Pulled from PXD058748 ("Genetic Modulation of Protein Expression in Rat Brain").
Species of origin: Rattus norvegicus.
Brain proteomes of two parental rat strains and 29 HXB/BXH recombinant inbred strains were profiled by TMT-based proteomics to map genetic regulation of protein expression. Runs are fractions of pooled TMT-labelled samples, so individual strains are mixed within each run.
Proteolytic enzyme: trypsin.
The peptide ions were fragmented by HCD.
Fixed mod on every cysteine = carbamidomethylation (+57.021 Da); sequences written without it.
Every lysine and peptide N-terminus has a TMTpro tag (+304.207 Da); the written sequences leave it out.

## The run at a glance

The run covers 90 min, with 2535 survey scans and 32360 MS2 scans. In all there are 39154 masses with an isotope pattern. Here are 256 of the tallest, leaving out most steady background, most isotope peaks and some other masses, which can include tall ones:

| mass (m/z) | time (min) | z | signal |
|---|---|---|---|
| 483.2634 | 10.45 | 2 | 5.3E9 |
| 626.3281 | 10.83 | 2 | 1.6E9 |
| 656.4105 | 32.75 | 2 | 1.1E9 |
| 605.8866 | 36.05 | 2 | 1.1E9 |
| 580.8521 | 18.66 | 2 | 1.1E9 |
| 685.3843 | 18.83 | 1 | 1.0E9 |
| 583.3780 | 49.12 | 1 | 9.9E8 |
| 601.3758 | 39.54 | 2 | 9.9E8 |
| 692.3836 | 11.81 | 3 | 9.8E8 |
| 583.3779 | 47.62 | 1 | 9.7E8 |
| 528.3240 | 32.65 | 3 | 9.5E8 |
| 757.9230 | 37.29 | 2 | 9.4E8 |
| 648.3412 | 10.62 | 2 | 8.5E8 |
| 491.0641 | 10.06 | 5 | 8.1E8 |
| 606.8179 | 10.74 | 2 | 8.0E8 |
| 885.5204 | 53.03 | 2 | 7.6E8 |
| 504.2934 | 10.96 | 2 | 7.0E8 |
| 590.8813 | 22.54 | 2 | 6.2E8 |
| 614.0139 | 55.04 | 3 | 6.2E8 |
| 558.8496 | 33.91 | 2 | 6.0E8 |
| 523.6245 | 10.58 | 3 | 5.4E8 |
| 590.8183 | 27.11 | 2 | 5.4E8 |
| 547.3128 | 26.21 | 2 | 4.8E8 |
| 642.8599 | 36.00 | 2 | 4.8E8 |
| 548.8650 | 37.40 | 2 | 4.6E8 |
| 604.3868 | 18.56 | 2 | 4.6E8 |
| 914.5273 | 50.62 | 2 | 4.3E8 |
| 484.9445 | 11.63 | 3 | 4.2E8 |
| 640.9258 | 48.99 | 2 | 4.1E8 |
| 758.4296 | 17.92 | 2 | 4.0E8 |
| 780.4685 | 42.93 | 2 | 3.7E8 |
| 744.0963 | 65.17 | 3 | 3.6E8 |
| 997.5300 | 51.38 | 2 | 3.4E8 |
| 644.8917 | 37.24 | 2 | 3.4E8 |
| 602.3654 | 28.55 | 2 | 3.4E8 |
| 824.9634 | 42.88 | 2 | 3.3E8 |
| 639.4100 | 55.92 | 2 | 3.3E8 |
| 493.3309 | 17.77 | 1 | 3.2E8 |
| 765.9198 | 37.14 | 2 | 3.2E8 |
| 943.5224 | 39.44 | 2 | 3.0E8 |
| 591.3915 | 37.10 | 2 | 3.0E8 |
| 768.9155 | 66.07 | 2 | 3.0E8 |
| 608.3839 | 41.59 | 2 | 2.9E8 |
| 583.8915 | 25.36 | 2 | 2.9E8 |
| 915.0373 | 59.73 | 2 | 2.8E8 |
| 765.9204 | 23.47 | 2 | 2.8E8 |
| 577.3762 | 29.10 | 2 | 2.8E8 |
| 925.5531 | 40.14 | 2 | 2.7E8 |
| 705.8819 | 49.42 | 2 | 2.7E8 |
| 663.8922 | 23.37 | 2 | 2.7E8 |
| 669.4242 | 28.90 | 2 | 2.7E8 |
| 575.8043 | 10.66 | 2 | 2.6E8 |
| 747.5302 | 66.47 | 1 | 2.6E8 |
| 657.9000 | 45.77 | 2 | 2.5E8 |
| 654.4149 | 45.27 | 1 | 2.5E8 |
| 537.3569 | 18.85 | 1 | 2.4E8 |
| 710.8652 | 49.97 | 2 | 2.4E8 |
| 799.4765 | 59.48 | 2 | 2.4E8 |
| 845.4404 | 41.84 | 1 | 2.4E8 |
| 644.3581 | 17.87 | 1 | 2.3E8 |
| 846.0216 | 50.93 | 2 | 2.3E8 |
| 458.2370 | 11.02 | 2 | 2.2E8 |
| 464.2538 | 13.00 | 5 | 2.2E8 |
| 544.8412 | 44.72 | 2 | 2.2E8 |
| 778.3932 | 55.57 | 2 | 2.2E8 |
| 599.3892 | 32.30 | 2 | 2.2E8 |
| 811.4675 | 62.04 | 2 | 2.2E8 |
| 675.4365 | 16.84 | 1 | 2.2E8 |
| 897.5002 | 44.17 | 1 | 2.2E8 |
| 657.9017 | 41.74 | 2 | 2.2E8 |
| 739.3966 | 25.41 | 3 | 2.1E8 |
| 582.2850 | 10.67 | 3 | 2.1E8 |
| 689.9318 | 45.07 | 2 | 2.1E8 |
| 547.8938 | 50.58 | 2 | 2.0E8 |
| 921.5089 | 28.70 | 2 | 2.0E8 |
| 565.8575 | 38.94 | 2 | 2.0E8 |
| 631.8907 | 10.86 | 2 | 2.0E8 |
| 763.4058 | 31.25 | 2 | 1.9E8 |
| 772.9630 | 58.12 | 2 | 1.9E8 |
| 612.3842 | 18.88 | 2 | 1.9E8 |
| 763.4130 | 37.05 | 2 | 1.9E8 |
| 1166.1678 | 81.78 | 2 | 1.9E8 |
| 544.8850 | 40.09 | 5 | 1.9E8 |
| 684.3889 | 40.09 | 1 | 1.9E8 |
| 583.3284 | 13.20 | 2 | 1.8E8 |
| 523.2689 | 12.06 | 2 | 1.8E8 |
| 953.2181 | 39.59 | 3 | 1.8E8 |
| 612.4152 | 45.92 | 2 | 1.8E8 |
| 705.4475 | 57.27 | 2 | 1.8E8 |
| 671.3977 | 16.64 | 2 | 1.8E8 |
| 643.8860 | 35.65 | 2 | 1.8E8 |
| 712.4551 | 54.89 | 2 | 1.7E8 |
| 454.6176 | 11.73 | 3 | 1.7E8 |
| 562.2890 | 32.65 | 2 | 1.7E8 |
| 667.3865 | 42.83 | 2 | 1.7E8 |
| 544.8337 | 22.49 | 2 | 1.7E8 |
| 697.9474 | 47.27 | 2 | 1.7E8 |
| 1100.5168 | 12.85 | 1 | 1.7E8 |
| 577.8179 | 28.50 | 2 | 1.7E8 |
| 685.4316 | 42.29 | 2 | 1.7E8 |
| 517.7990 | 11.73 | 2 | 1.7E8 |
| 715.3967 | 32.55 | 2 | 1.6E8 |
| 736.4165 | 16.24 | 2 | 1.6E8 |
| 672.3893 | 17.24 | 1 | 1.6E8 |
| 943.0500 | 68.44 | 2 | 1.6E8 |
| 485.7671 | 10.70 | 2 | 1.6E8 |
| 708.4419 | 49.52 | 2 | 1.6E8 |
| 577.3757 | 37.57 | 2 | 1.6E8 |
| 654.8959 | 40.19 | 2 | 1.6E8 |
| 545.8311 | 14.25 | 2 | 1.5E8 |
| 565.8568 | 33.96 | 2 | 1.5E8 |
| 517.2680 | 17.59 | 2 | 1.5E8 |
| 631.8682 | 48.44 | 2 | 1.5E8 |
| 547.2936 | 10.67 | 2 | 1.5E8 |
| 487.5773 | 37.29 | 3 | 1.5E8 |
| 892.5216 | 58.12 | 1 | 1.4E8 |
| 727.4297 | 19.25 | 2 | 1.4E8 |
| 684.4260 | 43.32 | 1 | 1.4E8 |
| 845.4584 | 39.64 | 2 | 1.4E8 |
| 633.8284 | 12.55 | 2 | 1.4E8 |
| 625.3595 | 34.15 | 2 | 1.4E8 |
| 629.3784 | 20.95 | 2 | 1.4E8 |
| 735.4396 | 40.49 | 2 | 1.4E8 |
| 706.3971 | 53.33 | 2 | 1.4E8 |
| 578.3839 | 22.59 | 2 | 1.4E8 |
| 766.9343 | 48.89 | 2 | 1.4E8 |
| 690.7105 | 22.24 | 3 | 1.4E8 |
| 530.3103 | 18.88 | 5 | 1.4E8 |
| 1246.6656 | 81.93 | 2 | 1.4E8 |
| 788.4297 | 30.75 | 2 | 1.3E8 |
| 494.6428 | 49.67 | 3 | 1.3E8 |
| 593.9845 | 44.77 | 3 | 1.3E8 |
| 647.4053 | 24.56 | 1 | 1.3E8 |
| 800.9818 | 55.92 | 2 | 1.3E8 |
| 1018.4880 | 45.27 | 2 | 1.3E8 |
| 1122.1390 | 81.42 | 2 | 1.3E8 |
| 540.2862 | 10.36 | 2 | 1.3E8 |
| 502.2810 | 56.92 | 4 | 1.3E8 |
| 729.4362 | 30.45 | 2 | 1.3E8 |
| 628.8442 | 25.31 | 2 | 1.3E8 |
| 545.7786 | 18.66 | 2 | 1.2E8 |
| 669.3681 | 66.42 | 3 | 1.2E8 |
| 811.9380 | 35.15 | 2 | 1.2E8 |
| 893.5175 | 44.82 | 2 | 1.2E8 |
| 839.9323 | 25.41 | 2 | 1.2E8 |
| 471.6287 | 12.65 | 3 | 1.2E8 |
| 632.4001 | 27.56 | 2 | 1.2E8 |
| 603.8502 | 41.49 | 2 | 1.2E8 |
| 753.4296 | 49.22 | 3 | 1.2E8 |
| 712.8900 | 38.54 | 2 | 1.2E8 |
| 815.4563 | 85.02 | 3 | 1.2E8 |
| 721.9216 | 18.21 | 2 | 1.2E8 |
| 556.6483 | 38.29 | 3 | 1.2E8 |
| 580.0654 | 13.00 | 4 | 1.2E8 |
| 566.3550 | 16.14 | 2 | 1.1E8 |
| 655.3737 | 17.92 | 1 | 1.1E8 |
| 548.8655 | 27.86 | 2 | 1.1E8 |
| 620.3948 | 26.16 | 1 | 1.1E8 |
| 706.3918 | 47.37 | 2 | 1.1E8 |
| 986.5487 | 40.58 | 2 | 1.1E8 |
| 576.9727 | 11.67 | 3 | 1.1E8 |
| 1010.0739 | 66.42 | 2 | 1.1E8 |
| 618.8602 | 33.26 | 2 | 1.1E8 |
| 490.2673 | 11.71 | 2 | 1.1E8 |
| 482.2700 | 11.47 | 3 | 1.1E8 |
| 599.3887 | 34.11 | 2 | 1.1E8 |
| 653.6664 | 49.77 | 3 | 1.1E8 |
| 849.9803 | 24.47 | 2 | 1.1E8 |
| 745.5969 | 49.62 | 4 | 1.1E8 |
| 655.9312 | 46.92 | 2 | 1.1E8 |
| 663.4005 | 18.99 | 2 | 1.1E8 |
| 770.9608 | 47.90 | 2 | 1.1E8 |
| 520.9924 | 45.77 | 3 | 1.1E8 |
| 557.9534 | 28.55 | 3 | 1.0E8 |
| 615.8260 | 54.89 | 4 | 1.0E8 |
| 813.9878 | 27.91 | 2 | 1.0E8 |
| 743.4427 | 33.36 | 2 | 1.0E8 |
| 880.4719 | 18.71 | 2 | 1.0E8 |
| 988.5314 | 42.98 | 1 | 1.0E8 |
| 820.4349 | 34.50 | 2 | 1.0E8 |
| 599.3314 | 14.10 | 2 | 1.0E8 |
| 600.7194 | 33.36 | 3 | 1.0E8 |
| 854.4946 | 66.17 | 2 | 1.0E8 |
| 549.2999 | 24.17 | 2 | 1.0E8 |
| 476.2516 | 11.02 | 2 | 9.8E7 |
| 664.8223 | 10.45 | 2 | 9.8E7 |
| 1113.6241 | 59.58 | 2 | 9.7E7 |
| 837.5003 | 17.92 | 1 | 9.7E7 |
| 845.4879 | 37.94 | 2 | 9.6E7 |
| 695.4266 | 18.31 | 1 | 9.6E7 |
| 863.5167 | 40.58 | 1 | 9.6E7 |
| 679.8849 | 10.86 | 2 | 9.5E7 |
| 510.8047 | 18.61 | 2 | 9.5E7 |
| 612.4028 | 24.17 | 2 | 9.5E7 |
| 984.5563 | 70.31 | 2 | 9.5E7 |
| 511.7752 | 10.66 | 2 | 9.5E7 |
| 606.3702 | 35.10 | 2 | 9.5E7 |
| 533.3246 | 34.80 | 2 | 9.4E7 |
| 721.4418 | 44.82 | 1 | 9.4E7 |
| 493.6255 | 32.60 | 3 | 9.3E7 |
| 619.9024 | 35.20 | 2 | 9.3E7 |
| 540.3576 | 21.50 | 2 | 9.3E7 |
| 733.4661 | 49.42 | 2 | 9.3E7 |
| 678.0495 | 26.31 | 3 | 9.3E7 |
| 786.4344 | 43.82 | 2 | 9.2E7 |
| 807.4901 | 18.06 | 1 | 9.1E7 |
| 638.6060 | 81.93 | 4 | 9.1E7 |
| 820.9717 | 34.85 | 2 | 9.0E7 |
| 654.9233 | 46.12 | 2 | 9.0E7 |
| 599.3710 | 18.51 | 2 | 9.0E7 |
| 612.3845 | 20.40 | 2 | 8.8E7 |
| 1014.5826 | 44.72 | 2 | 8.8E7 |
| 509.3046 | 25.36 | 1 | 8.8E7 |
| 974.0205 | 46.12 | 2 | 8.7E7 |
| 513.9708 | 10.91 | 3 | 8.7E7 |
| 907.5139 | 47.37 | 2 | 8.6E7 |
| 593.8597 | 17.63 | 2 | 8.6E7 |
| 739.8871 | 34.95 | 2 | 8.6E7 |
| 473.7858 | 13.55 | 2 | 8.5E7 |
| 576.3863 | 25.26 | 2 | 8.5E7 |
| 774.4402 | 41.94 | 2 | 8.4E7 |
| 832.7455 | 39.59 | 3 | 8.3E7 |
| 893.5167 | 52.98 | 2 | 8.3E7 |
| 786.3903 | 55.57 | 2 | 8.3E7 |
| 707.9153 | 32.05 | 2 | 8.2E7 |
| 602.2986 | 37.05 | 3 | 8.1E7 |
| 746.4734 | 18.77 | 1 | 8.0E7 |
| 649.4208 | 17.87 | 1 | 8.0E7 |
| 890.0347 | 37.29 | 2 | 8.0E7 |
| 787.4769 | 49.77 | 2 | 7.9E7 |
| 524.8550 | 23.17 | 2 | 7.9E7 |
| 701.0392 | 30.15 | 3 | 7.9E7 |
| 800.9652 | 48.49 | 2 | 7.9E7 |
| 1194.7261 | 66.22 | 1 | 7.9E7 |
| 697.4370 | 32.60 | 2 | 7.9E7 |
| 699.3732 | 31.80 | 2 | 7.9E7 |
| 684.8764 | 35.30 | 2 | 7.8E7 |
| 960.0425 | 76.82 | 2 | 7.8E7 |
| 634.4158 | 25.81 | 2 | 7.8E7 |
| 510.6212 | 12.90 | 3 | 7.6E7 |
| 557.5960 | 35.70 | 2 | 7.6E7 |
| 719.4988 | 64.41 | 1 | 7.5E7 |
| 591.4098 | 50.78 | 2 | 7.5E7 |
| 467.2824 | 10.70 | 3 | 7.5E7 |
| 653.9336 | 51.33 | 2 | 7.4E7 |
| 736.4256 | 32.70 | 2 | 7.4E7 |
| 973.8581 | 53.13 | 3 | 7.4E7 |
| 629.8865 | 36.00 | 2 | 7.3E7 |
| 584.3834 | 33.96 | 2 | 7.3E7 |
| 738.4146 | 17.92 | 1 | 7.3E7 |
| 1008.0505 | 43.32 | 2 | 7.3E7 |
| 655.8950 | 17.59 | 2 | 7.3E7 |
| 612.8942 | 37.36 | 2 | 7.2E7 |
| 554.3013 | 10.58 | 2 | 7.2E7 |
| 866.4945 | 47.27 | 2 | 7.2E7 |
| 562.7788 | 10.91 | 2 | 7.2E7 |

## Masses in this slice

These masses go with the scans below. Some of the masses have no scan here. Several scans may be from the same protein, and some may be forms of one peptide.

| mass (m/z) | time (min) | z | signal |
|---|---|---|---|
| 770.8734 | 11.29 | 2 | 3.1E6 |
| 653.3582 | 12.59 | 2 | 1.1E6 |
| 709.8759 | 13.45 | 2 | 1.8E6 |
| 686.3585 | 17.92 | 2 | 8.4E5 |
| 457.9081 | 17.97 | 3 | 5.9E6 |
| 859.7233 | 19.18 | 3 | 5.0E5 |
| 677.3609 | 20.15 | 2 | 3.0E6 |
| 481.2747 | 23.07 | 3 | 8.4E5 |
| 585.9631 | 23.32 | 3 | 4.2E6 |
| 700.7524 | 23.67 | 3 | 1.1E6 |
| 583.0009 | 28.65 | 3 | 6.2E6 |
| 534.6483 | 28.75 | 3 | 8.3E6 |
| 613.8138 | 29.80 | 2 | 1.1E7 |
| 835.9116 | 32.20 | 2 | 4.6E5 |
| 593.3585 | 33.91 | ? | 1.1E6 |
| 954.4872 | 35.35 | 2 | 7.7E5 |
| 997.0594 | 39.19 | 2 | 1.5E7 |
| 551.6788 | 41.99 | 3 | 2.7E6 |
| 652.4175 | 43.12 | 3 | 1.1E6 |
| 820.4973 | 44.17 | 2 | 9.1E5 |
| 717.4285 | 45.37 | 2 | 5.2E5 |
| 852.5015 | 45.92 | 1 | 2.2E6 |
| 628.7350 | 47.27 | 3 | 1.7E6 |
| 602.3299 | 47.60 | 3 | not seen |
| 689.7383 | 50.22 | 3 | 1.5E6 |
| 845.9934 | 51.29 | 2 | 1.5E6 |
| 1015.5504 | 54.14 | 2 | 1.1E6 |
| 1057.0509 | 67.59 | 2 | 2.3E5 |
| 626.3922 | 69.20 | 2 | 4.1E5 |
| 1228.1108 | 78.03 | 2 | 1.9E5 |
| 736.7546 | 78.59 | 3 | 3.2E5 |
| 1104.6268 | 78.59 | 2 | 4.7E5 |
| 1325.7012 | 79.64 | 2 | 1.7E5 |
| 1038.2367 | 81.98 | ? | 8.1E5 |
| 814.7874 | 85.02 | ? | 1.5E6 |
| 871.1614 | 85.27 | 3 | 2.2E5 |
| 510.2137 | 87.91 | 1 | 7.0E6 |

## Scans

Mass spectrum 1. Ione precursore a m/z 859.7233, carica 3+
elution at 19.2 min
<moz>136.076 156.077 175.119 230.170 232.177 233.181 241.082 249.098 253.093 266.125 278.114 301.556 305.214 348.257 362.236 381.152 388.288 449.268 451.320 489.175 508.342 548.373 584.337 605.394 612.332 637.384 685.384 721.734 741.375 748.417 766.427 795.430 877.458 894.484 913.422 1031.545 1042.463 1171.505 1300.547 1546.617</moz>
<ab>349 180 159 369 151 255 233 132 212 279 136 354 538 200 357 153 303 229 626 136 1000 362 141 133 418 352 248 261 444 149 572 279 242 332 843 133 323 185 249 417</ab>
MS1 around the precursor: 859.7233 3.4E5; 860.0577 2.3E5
Fragment assignments:
508.342: y2
913.422: b6
451.320: y1
766.427: y4
305.214: tag ion
741.375: b4
612.332: b3
1546.617: b11
362.236: b1
637.384: y3
136.076: imm. Y
894.484: y5
1042.463: b7
266.125: int(HQ)
1300.547: b9
877.458: y5-NH3
449.268: b2
253.093: int(DH)
1171.505: b8
381.152: int(DHQ)
748.417: y4-H2O
584.337: a3
1031.545: y6
Best hit: GSYEGDEEEMDHQEEGK
Confidence in the match: secure

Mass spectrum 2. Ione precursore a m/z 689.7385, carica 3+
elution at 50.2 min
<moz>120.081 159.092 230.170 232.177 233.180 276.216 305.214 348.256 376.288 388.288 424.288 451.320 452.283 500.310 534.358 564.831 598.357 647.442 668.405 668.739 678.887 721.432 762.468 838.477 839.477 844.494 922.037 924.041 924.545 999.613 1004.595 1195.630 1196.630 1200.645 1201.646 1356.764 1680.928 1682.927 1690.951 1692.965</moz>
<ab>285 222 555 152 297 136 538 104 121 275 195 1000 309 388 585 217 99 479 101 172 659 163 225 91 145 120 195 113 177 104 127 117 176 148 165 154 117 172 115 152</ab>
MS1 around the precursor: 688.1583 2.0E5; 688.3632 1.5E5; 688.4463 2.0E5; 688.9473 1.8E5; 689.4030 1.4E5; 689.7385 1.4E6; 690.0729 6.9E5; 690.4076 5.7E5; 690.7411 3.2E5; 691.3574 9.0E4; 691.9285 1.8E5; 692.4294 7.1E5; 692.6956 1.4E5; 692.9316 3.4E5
Fragment assignments:
451.320: y1
678.887: b6++
534.358: y2-CH4SO
305.214: tag ion
647.442: y3-CH4SO
500.310: b3++
452.283: b1
120.081: imm. F
762.468: y4-CH4SO
564.831: b4++
424.288: a1
668.739: precursor-CH4SO+++ 13C
1356.764: b6
1004.595: y6-CH4SO
999.613: b3
668.405: precursor-CH4SO+++
598.357: y2
Best hit: FKDELDIM(ox)K
Confidence in the match: secure

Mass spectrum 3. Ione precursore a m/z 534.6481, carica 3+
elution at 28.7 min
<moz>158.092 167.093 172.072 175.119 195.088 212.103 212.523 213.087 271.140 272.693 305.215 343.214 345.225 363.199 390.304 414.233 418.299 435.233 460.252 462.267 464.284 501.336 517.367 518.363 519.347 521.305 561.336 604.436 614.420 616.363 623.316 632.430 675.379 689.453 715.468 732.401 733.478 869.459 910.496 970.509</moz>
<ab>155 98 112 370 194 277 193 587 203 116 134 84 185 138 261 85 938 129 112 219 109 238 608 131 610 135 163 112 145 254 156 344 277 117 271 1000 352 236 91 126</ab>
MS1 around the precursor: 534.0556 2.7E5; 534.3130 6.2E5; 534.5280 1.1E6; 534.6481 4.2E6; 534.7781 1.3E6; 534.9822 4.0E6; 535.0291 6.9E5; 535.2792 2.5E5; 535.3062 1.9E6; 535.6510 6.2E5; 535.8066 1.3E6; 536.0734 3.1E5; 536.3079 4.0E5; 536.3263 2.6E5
Fragment assignments:
418.299: b1
519.347: b2
175.119: y1
733.478: b4
632.430: b3
715.468: b4-H2O
390.304: a1
501.336: b2-H2O
158.092: y1-NH3
614.420: b3-H2O
305.215: tag ion
604.436: a3
Best hit: LTLTALDGGSPPR
Confidence in the match: probable

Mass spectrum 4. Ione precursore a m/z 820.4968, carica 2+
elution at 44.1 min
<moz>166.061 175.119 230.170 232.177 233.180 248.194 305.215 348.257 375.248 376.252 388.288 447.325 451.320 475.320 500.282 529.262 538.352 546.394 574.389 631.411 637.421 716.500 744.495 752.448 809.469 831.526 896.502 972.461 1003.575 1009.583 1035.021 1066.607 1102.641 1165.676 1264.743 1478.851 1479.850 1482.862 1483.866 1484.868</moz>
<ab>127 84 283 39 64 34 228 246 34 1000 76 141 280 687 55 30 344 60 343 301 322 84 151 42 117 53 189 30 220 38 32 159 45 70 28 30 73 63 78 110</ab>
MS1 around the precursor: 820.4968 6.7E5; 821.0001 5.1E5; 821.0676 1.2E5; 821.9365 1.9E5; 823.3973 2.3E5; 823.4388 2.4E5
Fragment assignments:
376.252: b1
475.320: b2
538.352: y2
574.389: b3
637.421: y3
631.411: b4
451.320: y1
348.257: a1
305.215: tag ion
1003.575: b8
896.502: y6
1066.607: y8
744.495: b5
447.325: a2
809.469: y5
716.500: a5
1165.676: y9
546.394: a3
831.526: b6
1102.641: b9
752.448: y4
1009.583: y7
1264.743: y10
Best hit: AVVGLSGDVSK
Confidence in the match: secure

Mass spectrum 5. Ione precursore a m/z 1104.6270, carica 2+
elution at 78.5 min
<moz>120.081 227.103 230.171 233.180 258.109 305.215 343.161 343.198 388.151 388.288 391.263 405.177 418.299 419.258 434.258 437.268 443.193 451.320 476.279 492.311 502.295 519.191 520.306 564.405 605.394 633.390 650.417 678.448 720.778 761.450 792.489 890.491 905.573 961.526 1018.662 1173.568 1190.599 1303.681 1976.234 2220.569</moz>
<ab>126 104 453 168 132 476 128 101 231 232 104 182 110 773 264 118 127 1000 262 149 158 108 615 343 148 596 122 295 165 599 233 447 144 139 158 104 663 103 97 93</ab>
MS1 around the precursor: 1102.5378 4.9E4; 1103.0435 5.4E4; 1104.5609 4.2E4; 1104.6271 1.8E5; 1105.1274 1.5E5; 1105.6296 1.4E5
Fragment assignments:
451.320: y1
419.258: b1
1190.599: b8
520.306: b2
761.450: b4
633.390: b3
305.215: tag ion
890.491: b5
564.405: y2
678.448: y3
792.489: y4
1018.662: y6
502.295: b2-H2O
492.311: a2
605.394: a3
905.573: y5
961.526: b6
258.109: int(QE)
343.161: int(NDI)
391.263: a1
1173.568: b8-NH3
1303.681: b9
343.198: int(TLQ)
Best hit: NTLQEANDILNNLK
Confidence in the match: secure

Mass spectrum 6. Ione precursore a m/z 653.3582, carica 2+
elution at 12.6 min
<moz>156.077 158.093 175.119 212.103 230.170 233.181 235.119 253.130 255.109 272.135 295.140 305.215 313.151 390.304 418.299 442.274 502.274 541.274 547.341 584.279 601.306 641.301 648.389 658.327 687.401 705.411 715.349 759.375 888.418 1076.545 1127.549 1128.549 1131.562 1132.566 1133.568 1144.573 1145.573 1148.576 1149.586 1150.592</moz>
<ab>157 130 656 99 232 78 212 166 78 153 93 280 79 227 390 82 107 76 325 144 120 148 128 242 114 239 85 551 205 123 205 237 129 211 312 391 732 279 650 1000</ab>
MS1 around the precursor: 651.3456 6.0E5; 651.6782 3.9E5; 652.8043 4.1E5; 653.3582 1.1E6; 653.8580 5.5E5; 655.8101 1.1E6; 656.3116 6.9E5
Fragment assignments:
175.119: y1
759.375: y8
418.299: b1
547.341: b2
305.215: tag ion
658.327: y7
705.411: b4
390.304: a1
888.418: y9
272.135: y2-NH3
641.301: y7-NH3
584.279: y6-NH3
158.093: y1-NH3
648.389: b3
601.306: y6
687.401: b4-H2O
212.103: int(GPG)
313.151: int(TGPG)
Best hit: LETGPGGTNR
Confidence in the match: secure

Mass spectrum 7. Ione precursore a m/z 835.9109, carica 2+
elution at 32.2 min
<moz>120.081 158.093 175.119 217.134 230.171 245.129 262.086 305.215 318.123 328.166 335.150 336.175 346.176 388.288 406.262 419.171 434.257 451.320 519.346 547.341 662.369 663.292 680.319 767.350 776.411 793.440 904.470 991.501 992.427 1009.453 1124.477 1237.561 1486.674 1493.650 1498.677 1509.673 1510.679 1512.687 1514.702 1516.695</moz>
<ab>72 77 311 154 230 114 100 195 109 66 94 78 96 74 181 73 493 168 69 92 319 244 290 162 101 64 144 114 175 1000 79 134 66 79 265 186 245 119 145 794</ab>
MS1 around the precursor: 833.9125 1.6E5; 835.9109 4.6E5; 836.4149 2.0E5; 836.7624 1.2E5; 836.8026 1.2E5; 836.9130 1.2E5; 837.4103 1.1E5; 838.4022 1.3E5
Fragment assignments:
1009.453: y8
434.257: b1
662.369: b3
175.119: y1
680.319: y5
663.292: y5-NH3
305.215: tag ion
406.262: a1
992.427: y8-NH3
767.350: y6
217.134: int(PF-CO)
904.470: b5
1237.561: y10
991.501: b6
245.129: int(PF)
318.123: y2-NH3
776.411: b4
262.086: int(TC)
346.176: int(PFT)
335.150: y2
547.341: b2
1124.477: y9
158.093: y1-NH3
419.171: y3-NH3
120.081: imm. F
519.346: a2
328.166: int(PFT-H2O)
Best hit: ELDNQSPFTCR
Confidence in the match: secure

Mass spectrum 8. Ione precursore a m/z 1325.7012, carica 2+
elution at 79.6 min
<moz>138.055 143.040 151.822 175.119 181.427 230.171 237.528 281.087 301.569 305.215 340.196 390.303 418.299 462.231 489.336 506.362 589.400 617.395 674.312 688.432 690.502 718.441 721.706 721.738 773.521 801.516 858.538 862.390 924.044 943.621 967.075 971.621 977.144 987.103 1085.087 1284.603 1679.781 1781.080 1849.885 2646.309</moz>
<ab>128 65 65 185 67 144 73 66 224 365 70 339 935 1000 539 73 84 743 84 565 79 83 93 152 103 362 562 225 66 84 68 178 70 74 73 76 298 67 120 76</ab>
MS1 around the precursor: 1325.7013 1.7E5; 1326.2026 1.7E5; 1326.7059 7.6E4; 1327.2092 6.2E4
Fragment assignments:
462.231: y4
418.299: b1
617.395: b3
688.432: b4
858.538: b6
489.336: b2
305.215: tag ion
801.516: b5
390.303: a1
1679.781: y15
862.390: y8
175.119: y1
971.621: b7
1849.885: y17
773.521: a5
943.621: a7
674.312: y6
589.400: a3
Best hit: LAQALGLPYSEVIETSPDGTER
Confidence in the match: secure

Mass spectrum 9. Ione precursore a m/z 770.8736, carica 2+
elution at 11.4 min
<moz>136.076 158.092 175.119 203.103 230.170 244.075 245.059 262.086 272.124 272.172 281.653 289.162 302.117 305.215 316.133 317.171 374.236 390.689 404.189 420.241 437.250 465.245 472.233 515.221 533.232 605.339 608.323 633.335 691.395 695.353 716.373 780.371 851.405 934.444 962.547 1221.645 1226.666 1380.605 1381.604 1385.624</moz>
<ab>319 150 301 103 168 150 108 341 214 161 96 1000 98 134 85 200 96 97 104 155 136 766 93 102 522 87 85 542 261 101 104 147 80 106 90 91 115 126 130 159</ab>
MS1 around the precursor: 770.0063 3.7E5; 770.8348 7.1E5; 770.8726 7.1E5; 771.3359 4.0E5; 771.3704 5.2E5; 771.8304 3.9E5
Fragment assignments:
289.162: y3
533.232: y5
175.119: y1
158.092: y1-NH3
305.215: tag ion
404.189: y4
515.221: y5-H2O
695.353: b4
608.323: b3
Best hit: SSESVVDEDGGR
Confidence in the match: secure

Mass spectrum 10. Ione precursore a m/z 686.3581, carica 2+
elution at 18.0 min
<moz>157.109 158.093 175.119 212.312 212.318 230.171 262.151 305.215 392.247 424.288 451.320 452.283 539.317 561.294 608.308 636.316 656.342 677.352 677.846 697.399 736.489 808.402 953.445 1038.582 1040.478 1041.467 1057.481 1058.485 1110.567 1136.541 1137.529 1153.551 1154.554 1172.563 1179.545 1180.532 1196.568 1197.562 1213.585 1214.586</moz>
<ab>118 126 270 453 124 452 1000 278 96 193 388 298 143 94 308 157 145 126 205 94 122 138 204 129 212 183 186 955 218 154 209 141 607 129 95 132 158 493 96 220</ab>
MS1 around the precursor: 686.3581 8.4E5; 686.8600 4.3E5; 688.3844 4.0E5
Fragment assignments:
262.151: y2
452.283: b1
305.215: tag ion
175.119: y1
1110.567: b7
677.846: precursor-NH3++
424.288: a1
539.317: b2
677.352: precursor-H2O++
158.093: y1-NH3
157.109: y1-H2O
697.399: a3
Best hit: FSWGGRDSR
Confidence in the match: secure

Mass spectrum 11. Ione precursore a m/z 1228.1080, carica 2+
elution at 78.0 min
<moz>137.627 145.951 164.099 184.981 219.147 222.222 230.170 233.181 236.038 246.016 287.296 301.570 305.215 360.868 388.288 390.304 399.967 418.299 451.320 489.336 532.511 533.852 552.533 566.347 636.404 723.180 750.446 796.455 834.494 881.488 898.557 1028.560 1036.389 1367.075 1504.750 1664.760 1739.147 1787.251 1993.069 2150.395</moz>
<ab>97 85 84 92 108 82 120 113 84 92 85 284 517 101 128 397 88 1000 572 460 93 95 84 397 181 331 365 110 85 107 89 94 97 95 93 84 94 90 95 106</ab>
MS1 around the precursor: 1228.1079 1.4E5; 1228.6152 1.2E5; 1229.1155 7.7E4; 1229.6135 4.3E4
Fragment assignments:
418.299: b1
451.320: y1
305.215: tag ion
489.336: b2
390.304: a1
566.347: y2
750.446: b4
636.404: b3
796.455: y4
881.488: b5
1028.560: b6
Best hit: IAFNMFDTDGNEMVDK
Confidence in the match: secure

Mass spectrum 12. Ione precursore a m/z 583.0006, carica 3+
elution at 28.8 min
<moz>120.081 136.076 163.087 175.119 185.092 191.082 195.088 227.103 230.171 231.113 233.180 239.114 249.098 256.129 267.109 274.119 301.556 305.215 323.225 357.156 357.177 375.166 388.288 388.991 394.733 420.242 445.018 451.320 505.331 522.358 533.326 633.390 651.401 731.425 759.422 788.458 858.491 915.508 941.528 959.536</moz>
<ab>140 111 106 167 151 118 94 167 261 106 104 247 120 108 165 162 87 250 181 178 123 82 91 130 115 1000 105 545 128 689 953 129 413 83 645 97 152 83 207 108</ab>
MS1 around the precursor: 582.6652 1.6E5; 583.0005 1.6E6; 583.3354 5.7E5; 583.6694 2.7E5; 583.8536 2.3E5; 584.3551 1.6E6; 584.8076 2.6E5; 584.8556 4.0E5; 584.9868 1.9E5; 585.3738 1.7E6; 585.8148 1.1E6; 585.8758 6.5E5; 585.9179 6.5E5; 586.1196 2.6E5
Fragment assignments:
420.242: b1
533.326: b2
522.358: y2
759.422: b4
451.320: y1
651.401: y3
305.215: tag ion
239.114: int(TH)
941.528: b6-H2O
227.103: int(PE)
267.109: int(HE)
858.491: b5
633.390: y3-H2O
505.331: a2
249.098: int(HE-H2O)
394.733: y4++
959.536: b6
788.458: y4
731.425: a4
Best hit: DIPEVTHEAK
Confidence in the match: secure

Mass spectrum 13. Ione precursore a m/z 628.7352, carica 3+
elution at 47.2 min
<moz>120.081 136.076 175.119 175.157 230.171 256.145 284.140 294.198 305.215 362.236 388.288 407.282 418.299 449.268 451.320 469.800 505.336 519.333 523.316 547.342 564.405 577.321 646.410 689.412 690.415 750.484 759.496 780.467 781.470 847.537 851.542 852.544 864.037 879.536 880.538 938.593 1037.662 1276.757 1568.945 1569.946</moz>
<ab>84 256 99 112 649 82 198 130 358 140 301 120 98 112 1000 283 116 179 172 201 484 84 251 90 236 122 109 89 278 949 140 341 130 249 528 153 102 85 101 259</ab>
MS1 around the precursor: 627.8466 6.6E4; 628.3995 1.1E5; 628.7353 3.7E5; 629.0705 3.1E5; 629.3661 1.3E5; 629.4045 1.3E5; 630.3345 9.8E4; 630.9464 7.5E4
Fragment assignments:
451.320: y1
847.537: y4
564.405: y2
305.215: tag ion
469.800: b4++
519.333: b5++
938.593: b4
362.236: b1
750.484: y3
449.268: b2
1037.662: b5
Best hit: GSGKVPWLK
Confidence in the match: secure

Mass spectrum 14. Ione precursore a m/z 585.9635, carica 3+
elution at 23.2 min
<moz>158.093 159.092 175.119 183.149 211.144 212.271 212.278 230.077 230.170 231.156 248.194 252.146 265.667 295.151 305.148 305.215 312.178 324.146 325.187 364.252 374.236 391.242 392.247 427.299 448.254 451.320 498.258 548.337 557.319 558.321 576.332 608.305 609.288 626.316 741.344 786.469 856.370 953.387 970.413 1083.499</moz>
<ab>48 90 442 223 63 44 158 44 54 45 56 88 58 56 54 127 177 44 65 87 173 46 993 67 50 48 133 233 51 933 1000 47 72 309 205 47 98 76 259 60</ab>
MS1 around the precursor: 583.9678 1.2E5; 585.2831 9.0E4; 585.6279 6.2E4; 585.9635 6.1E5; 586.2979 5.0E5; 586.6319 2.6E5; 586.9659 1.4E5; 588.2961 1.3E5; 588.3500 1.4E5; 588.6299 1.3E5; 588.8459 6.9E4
Fragment assignments:
576.332: b3
392.247: b1
558.321: b3-H2O
175.119: y1
626.316: y4
970.413: y7
548.337: a3
183.149: int(PL-CO)
741.344: y5
312.178: y2
498.258: y3
305.215: tag ion
856.370: y6
159.092: imm. W
364.252: a1
953.387: y7-NH3
609.288: y4-NH3
325.187: int(PLN)
211.144: int(PL)
1083.499: y8
295.151: y2-NH3
305.148: y4-NH3++
158.093: y1-NH3
608.305: y4-H2O
786.469: b5
230.077: int(ND)
324.146: int(WH)
Best hit: SPSPLNDDQWHR
Confidence in the match: secure

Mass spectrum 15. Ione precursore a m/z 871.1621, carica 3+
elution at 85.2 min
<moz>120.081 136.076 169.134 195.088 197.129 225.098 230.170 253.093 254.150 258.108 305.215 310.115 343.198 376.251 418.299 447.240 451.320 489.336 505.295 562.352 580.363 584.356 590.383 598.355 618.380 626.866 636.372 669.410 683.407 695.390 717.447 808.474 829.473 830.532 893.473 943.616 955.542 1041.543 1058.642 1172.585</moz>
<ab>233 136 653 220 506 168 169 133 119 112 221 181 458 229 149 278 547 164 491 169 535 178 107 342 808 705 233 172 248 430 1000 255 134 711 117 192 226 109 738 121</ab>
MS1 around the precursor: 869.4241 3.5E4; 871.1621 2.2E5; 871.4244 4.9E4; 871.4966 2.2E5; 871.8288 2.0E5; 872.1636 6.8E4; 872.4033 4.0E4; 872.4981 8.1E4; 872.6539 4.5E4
Fragment assignments:
717.447: b4
618.380: b3
1058.642: b7
830.532: b5
626.866: b9++
451.320: y1
580.363: y2
505.295: b2
695.390: y3
598.355: b8++
808.474: y4
683.407: b10++
120.081: imm. F
376.251: b1
955.542: y5
305.215: tag ion
195.088: int(HG)
943.616: b6
310.115: int(DHG)
562.352: y2-H2O
225.098: int(DH-CO)
136.076: imm. Y
253.093: int(DH)
590.383: a3
Best hit: AELVLLDHGLYQFLDEK
Confidence in the match: secure

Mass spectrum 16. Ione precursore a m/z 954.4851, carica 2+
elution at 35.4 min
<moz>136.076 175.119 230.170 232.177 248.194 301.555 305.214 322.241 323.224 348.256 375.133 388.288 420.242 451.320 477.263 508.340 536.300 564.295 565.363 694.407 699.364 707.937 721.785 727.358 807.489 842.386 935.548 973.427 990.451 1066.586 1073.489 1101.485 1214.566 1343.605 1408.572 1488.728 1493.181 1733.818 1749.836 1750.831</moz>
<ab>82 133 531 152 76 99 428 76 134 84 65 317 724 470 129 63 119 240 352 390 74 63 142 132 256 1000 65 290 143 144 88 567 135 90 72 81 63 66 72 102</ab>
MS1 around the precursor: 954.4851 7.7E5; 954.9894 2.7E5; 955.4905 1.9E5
Fragment assignments:
842.386: b5
420.242: b1
1101.485: b7
451.320: y1
305.214: tag ion
694.407: y3
565.363: y2
973.427: b6
807.489: y4
564.295: b3
1066.586: y6
1214.566: b8
727.358: b4
477.263: b2
536.300: a3
1343.605: b9
1073.489: a7
136.076: imm. Y
1488.728: y10
699.364: a4
935.548: y5
375.133: int(DMQ)
Best hit: DGSYDMQIENK
Confidence in the match: secure

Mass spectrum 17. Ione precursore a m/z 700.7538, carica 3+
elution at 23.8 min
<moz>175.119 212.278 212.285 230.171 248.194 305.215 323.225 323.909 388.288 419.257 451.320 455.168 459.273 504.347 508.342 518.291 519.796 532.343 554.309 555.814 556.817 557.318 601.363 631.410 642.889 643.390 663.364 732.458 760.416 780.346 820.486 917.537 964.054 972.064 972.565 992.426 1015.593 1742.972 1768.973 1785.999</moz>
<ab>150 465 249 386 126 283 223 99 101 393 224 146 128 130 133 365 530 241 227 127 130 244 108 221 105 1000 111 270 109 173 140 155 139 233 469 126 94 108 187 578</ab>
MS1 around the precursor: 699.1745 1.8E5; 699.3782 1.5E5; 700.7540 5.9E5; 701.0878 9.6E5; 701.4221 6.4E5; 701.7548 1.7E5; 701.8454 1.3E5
Fragment assignments:
419.257: b1
305.215: tag ion
732.458: b4
532.343: b2
451.320: y1
631.410: b3
917.537: y6
820.486: y5
508.342: y2
504.347: a2
459.273: y6++
Best hit: NIVTPRTPPPSQGK
Confidence in the match: secure

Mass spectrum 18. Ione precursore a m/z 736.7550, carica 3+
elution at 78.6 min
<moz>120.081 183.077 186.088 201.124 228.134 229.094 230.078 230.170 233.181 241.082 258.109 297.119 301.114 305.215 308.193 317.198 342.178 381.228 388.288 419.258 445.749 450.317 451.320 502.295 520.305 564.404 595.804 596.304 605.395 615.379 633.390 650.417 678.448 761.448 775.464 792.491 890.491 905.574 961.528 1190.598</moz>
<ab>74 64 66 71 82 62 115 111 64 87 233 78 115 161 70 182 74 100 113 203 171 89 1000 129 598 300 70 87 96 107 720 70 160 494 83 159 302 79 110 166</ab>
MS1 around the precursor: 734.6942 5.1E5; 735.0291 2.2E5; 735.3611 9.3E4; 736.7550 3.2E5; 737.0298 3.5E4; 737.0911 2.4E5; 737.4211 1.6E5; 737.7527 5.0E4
The same neutral mass as scan 5, in a different charge state and at about the same time. Recurring here: scan 5's b5, b6, b8, y1, y2, y3, y4 and y5.
Fragment assignments:
451.320: y1
633.390: b3
520.305: b2
761.448: b4
890.491: b5
564.404: y2
258.109: int(QE)
419.258: b1
1190.598: b8
305.215: tag ion
678.448: y3
792.491: y4
502.295: b2-H2O
301.114: int(AND)
230.078: int(ND)
961.528: b6
615.379: b3-H2O
605.395: a3
775.464: y4-NH3
228.134: int(LN)
905.574: y5
342.178: int(LNN)
186.088: int(AN)
229.094: int(NN)
Best hit: NTLQEANDILNNLK
Confidence in the match: secure

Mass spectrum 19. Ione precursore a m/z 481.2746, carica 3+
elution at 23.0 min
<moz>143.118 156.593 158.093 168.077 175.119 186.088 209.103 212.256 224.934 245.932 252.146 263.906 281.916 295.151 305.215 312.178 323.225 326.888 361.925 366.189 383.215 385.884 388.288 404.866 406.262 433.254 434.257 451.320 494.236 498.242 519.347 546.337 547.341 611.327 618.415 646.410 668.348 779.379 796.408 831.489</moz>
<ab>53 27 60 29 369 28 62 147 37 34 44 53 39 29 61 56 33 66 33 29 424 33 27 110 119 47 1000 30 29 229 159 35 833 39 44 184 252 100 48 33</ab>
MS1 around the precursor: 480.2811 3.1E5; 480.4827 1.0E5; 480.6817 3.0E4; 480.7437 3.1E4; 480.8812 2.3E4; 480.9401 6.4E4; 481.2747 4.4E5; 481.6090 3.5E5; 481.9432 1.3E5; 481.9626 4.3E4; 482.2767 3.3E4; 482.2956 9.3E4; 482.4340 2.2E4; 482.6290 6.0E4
Fragment assignments:
434.257: b1
547.341: b2
383.215: y3
175.119: y1
668.348: y6
498.242: y4
646.410: b3
519.347: a2
406.262: a1
779.379: y7-NH3
209.103: int(AH)
305.215: tag ion
158.093: y1-NH3
312.178: y2
796.408: y7
618.415: a3
611.327: y5
831.489: b5
295.151: y2-NH3
366.189: y3-NH3
186.088: int(QG)
156.593: y2++
Best hit: EIVQGIDAHR
Confidence in the match: secure

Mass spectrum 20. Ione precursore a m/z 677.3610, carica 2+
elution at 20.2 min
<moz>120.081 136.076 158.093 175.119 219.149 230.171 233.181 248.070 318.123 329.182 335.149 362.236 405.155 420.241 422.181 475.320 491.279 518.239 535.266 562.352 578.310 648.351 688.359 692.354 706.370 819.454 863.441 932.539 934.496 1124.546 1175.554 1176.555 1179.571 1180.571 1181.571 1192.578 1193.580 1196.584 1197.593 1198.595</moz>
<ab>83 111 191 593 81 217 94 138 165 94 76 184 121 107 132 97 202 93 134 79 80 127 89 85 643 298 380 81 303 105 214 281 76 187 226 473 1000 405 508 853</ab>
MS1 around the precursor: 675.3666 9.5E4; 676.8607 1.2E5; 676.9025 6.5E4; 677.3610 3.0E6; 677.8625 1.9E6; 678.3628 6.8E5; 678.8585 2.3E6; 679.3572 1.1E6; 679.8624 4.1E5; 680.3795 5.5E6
Fragment assignments:
706.370: b4
175.119: y1
863.441: y7
819.454: b5
491.279: b2
158.093: y1-NH3
362.236: b1
318.123: y2-NH3
535.266: y4
422.181: y3
648.351: y5
405.155: y3-NH3
329.182: int(SQI)
518.239: y4-NH3
688.359: b4-H2O
932.539: b6
578.310: b3
335.149: y2
Best hit: GESQILSCR
Confidence in the match: secure

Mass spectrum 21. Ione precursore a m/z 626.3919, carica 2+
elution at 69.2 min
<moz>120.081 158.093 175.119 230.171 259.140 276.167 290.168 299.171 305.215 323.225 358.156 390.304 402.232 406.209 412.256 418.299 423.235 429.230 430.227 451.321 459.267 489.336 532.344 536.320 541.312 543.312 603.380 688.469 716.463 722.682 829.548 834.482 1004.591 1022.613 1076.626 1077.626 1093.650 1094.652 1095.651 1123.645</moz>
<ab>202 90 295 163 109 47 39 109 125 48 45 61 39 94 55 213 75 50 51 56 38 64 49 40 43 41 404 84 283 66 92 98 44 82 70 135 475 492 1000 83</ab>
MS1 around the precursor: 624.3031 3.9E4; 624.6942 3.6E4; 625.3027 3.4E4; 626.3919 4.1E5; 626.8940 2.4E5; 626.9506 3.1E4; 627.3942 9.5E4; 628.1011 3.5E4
Fragment assignments:
603.380: b3
175.119: y1
716.463: b4
418.299: b1
120.081: imm. F
305.215: tag ion
259.140: y2-NH3
299.171: int(ANI)
834.482: y7
406.209: y3-NH3
829.548: b5
158.093: y1-NH3
688.469: a4
423.235: y3
489.336: b2
390.304: a1
412.256: int(ANIL)
276.167: y2
536.320: y4
Best hit: LANILFTR
Confidence in the match: secure

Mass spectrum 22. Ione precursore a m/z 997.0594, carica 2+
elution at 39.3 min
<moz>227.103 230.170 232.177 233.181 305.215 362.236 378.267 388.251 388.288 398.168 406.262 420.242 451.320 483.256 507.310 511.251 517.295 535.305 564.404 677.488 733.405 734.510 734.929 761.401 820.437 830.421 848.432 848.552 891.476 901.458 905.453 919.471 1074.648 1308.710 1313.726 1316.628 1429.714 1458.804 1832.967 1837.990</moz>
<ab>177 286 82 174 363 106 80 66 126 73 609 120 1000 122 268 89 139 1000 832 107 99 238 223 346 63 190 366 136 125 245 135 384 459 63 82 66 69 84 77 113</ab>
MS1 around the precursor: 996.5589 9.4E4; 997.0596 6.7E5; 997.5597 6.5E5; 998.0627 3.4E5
Fragment assignments:
451.320: y1
535.305: b2
564.404: y2
406.262: b1
1074.648: y7
919.471: b6
848.432: b5
305.215: tag ion
761.401: b4
507.310: a2
901.458: b6-H2O
734.510: y4
830.421: b5-H2O
227.103: int(EP)
517.295: b2-H2O
848.552: y5
891.476: a6
677.488: y3
733.405: a4
511.251: int(PENGI)
1458.804: y11
378.267: a1
398.168: int(PENG)
1429.714: b11
1316.628: b10
820.437: a5
Best hit: TEPESAPENGILK
Confidence in the match: secure

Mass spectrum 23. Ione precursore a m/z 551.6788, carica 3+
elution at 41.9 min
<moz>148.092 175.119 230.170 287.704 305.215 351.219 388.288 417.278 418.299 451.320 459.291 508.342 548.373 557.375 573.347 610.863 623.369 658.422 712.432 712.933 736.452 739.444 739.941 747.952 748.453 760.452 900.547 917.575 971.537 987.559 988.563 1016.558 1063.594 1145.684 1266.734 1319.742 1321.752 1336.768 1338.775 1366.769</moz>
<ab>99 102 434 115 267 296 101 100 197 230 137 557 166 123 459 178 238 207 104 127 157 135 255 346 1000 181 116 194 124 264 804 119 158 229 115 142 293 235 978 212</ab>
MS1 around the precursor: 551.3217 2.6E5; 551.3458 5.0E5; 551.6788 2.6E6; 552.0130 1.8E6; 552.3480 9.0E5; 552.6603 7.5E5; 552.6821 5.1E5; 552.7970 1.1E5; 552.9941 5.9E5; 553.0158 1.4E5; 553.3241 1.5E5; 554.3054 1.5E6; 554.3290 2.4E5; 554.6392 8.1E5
Fragment assignments:
508.342: y2
573.347: b7++
305.215: tag ion
623.369: y3
451.320: y1
1145.684: b7
658.422: b3-NH3
418.299: b1
917.575: b5
736.452: y4
459.291: b5++
557.375: b2-NH3
900.547: b5-NH3
287.704: b2++
Best hit: IRTIELDGK
Confidence in the match: secure

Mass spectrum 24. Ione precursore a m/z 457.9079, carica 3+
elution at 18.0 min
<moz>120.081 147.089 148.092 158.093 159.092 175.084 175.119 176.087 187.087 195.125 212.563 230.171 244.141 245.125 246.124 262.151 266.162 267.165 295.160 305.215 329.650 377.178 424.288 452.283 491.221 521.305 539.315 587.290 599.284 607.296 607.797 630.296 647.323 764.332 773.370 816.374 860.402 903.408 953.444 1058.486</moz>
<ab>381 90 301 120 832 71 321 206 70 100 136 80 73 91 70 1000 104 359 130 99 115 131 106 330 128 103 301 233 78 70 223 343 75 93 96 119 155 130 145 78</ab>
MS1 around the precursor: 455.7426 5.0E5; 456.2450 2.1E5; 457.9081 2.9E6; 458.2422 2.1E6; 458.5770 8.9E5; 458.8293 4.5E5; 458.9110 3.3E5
Same neutral mass as scan 10, at another charge and at about the same time. Recurring here: scan 10's b1, b2, y1 and y2.
Fragment assignments:
262.151: y2
159.092: imm. W
120.081: imm. F
630.296: y6-NH3
452.283: b1
175.119: y1
539.315: b2
377.178: y3
903.408: y8-NH3
158.093: y1-NH3
816.374: y7-NH3
424.288: a1
521.305: b2-H2O
305.215: tag ion
245.125: y2-NH3
647.323: y6
244.141: y2-H2O
Best hit: FSWGGRDSR
Confidence in the match: secure

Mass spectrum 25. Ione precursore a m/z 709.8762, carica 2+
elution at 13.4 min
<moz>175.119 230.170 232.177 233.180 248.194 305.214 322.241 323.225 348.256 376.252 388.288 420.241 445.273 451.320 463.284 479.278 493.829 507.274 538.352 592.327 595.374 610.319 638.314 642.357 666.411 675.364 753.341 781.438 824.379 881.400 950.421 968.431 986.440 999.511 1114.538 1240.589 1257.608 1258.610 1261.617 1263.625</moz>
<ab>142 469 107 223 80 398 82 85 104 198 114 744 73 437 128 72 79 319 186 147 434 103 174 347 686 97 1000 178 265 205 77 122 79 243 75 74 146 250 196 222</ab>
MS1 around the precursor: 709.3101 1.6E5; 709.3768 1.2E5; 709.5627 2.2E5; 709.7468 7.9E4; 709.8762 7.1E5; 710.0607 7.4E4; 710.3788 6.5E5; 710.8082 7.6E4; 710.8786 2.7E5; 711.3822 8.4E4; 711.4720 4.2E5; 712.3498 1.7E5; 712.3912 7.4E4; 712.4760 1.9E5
Fragment assignments:
753.341: b4
420.241: b1
666.411: y4
451.320: y1
595.374: y3
305.214: tag ion
507.274: b2
824.379: b5
999.511: y7
881.400: b6
538.352: y2
781.438: y5
638.314: b3
968.431: b7
610.319: a3
950.421: b7-H2O
479.278: a2
Best hit: DSMDAGSK
Confidence in the match: secure

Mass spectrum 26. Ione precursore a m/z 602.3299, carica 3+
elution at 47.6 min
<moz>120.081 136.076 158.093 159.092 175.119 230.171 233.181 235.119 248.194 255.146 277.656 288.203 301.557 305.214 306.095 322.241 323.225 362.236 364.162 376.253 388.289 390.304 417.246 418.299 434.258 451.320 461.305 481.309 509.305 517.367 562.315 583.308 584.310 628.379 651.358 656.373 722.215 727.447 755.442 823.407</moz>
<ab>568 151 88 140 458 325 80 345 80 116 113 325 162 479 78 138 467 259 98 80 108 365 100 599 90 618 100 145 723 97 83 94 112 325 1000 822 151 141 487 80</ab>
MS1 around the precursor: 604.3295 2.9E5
Fragment assignments:
651.358: y5
656.373: b3
509.305: b2
120.081: imm. F
755.442: b4
305.214: tag ion
175.119: y1
235.119: int(PH)
628.379: a3
288.203: y2
362.236: b1
481.309: a2
727.447: a4
277.656: y4++
417.246: y3
364.162: int(PHE)
158.093: y1-NH3
823.407: y7
Best hit: GFFVVQGDPHELR
Confidence in the match: secure

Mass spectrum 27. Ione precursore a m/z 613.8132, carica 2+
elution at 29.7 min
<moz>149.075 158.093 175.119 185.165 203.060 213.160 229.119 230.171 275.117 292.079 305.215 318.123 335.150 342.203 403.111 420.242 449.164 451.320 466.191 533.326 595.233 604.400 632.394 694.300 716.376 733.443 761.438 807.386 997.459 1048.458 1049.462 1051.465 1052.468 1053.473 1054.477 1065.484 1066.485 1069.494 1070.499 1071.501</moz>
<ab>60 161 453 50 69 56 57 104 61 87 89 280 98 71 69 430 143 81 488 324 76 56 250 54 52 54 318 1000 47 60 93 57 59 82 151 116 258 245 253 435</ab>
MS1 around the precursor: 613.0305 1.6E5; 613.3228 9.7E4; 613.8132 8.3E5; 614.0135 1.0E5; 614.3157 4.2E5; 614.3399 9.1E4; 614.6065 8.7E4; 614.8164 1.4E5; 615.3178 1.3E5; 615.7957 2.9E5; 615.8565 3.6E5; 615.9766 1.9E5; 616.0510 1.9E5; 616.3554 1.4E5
Fragment assignments:
807.386: y6
466.191: y3
175.119: y1
420.242: b1
533.326: b2
761.438: b4
318.123: y2-NH3
632.394: b3
158.093: y1-NH3
449.164: y3-NH3
335.150: y2
305.215: tag ion
292.079: int(MC)
595.233: y4
342.203: int(LVE)
229.119: int(VE)
213.160: int(LV)
604.400: a3
694.300: y5
733.443: a4
185.165: int(LV-CO)
Best hit: DLVEMCR
Confidence in the match: secure

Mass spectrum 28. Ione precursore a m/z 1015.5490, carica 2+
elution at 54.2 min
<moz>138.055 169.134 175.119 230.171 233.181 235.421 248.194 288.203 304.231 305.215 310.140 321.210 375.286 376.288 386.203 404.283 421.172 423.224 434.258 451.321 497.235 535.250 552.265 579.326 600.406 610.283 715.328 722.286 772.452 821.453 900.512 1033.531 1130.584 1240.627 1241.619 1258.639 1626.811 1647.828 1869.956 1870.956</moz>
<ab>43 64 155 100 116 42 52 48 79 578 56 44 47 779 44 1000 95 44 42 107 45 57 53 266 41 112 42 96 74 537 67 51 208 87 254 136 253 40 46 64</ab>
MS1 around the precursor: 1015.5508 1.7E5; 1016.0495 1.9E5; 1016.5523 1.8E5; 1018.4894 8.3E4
Fragment assignments:
404.283: b1
376.288: a1
305.215: tag ion
821.453: y6
579.326: y4
1241.619: y10-NH3
1626.811: y14
1130.584: y9
175.119: y1
1258.639: y10
421.172: int(EYQ)
1240.627: y10-H2O
772.452: b5
900.512: b6
310.140: int(PPD)
552.265: int(PPDIE)
1033.531: y8
288.203: y2
497.235: int(PVGDQ)
423.224: int(PPDI)
715.328: int(PPDIEY)
600.406: b3
Best hit: VPVGDQPPDIEYQIR
Confidence in the match: secure

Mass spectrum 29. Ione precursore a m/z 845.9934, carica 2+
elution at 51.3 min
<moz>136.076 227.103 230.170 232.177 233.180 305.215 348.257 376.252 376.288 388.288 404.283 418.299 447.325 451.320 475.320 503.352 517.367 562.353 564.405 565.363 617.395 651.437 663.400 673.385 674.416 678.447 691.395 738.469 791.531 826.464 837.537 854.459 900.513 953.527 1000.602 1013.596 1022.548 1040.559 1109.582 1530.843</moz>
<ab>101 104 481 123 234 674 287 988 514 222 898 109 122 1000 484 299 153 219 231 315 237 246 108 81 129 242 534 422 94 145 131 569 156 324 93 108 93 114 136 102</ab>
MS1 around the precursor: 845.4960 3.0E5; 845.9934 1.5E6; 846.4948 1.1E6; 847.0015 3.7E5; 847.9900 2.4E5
Fragment assignments:
451.320: y1
376.252: b1
305.215: tag ion
854.459: b5
691.395: b4
475.320: b2
738.469: y4
953.527: b6
348.257: a1
651.437: y3
564.405: y2
562.353: b3
826.464: a5
1109.582: b8-H2O
837.537: y5
447.325: a2
1040.559: b7
663.400: a4
136.076: imm. Y
1022.548: b7-H2O
1000.602: y6
673.385: b4-H2O
Best hit: AVSEYVSSIK
Confidence in the match: probable
Probably mixed in: VVNGPEILNK, 2+, precursor 846.02. Ions: b2 503.352, y2 565.363, b3 617.395, b4 674.416, y3 678.447, y4 791.531, b6 900.513, b7 1013.596

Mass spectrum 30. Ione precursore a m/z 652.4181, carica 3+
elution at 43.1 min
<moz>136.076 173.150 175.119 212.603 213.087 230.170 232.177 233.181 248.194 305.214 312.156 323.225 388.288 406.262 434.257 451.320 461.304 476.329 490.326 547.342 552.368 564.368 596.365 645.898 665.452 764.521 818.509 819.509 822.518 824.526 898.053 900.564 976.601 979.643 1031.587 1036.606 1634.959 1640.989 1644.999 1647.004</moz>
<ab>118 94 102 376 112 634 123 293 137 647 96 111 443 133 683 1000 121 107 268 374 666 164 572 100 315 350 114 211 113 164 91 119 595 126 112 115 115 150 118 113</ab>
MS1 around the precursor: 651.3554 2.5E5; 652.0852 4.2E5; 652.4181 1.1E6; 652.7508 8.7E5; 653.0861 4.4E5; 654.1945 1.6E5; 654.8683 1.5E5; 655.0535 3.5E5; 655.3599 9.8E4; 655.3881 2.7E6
Fragment assignments:
451.320: y1
434.257: b1
552.368: y2
305.214: tag ion
976.601: y6
596.365: b5++
547.342: b2
764.521: y4
665.452: y3
490.326: b3++
406.262: a1
979.643: b3
213.087: int(PD)
645.898: b6++
312.156: int(PDV)
Best hit: ELKPDVITK
Confidence in the match: secure

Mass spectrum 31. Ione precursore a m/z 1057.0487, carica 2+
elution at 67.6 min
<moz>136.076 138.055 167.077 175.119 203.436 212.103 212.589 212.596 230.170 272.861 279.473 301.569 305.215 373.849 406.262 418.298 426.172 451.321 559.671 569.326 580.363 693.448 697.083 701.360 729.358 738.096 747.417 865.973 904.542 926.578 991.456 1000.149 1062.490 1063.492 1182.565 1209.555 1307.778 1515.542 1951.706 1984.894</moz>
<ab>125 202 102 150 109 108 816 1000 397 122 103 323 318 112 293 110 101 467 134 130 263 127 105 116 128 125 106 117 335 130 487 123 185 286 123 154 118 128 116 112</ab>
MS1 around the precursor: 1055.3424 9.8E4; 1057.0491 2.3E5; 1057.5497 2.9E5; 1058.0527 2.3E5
Fragment assignments:
991.456: b5
451.321: y1
904.542: y5
305.215: tag ion
406.262: b1
580.363: y2
1062.490: b6
1209.555: b7
569.326: b2
729.358: b3
693.448: y3
136.076: imm. Y
701.360: a3
Best hit: TYCFDAFPNIEK
Confidence in the match: secure

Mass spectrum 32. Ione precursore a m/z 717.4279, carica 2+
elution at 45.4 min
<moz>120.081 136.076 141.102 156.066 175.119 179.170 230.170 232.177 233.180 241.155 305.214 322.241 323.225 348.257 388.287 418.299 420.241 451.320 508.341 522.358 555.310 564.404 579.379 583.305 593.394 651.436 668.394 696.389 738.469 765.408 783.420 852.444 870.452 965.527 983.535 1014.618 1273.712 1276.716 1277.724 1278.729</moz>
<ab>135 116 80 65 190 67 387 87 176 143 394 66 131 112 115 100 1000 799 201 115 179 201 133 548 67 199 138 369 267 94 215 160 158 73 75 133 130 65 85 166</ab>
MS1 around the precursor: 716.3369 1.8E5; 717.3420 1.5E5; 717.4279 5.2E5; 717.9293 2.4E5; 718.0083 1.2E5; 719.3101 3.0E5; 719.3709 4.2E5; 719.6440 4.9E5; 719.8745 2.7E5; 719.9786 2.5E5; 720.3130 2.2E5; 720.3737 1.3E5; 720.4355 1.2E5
Fragment assignments:
420.241: b1
451.320: y1
583.305: b2
305.214: tag ion
696.389: b3
738.469: y4
783.420: b4
564.404: y2
651.436: y3
555.310: a2
852.444: b5-H2O
870.452: b5
668.394: a3
1014.618: y6
136.076: imm. Y
765.408: b4-H2O
983.535: b6
965.527: b6-H2O
Best hit: DYISSLK
Confidence in the match: uncertain
Close rivals: DYLSSIK - uncertain

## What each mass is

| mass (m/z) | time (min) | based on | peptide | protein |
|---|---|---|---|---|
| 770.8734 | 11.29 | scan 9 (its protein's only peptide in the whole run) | SSESVVDEDGGR | Mast3 (rests on one peptide) |
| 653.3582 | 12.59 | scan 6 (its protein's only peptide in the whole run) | LETGPGGTNR | Nhsl2 (rests on one peptide) |
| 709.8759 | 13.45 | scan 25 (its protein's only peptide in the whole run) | DSMDAGSK | Fam136a (rests on one peptide) |
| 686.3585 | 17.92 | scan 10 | FSWGGRDSR | a variant or close relative of Mbp |
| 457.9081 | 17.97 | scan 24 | FSWGGRDSR | a variant or close relative of Mbp |
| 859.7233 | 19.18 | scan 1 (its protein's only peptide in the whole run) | GSYEGDEEEMDHQEEGK | Usp4 (rests on one peptide) |
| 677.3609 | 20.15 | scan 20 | GESQILSCR | Slc14a1 |
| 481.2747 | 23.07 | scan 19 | EIVQGIDAHR | Fggy |
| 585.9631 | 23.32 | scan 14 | SPSPLNDDQWHR | Cntnap2 |
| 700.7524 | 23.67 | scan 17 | NIVTPRTPPPSQGK | Mbp |
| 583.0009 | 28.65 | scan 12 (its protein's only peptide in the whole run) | DIPEVTHEAK | Atg13 (rests on one peptide) |
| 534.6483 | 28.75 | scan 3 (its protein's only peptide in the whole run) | LTLTALDGGSPPR | Pcdhb17 (rests on one peptide) |
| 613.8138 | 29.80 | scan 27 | DLVEMCR | Vps35 |
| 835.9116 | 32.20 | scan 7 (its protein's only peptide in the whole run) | ELDNQSPFTCR | A1bg (rests on one peptide) |
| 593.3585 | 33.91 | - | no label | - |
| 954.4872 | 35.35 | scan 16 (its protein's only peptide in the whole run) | DGSYDMQIENK | Mccc1 (rests on one peptide) |
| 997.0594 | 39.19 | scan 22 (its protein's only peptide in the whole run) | TEPESAPENGILK | Arpp21 (rests on one peptide) |
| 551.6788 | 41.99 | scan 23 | IRTIELDGK | Rab1A (or a close relative) |
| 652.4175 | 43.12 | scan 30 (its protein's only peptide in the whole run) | ELKPDVITK | Srfbp1 (rests on one peptide) |
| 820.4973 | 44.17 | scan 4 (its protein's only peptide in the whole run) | AVVGLSGDVSK | Vps8 (rests on one peptide) |
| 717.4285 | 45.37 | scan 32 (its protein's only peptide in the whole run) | DYISSLK (I or L uncertain) | Ralgps2 (rests on one peptide) |
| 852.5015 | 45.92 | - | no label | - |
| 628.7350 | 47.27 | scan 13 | GSGKVPWLK | Mbp |
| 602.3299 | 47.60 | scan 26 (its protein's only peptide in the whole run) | GFFVVQGDPHELR | Sorl1 (rests on one peptide) |
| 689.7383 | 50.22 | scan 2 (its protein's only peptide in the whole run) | FKDELDIM(ox)K | Trappc6b (rests on one peptide) |
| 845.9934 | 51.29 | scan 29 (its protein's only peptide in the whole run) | AVSEYVSSIK | Fam120c (rests on one peptide) |
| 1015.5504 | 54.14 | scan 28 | VPVGDQPPDIEYQIR | Dnm3 |
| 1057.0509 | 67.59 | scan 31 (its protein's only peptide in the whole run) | TYCFDAFPNIEK | Abhd17a (rests on one peptide) |
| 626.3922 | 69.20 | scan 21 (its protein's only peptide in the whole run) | LANILFTR | Rdh14 (rests on one peptide) |
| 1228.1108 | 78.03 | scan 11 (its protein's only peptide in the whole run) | IAFNMFDTDGNEMVDK | Micu3 (rests on one peptide) |
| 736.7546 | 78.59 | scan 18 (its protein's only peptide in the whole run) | NTLQEANDILNNLK | Lamc1 (rests on one peptide) |
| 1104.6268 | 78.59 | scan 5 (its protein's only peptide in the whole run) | NTLQEANDILNNLK | Lamc1 (rests on one peptide) |
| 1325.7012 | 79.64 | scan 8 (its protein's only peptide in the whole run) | LAQALGLPYSEVIETSPDGTER | Lars2 (rests on one peptide) |
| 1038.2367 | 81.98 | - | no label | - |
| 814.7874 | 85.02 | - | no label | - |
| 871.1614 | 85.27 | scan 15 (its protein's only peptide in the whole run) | AELVLLDHGLYQFLDEK | Adck5 (rests on one peptide) |
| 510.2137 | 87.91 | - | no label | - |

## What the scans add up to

- Scans 10, 13, 17 and 24: 3 peptides of Myelin basic protein (Mbp, P02688) or of its close relatives.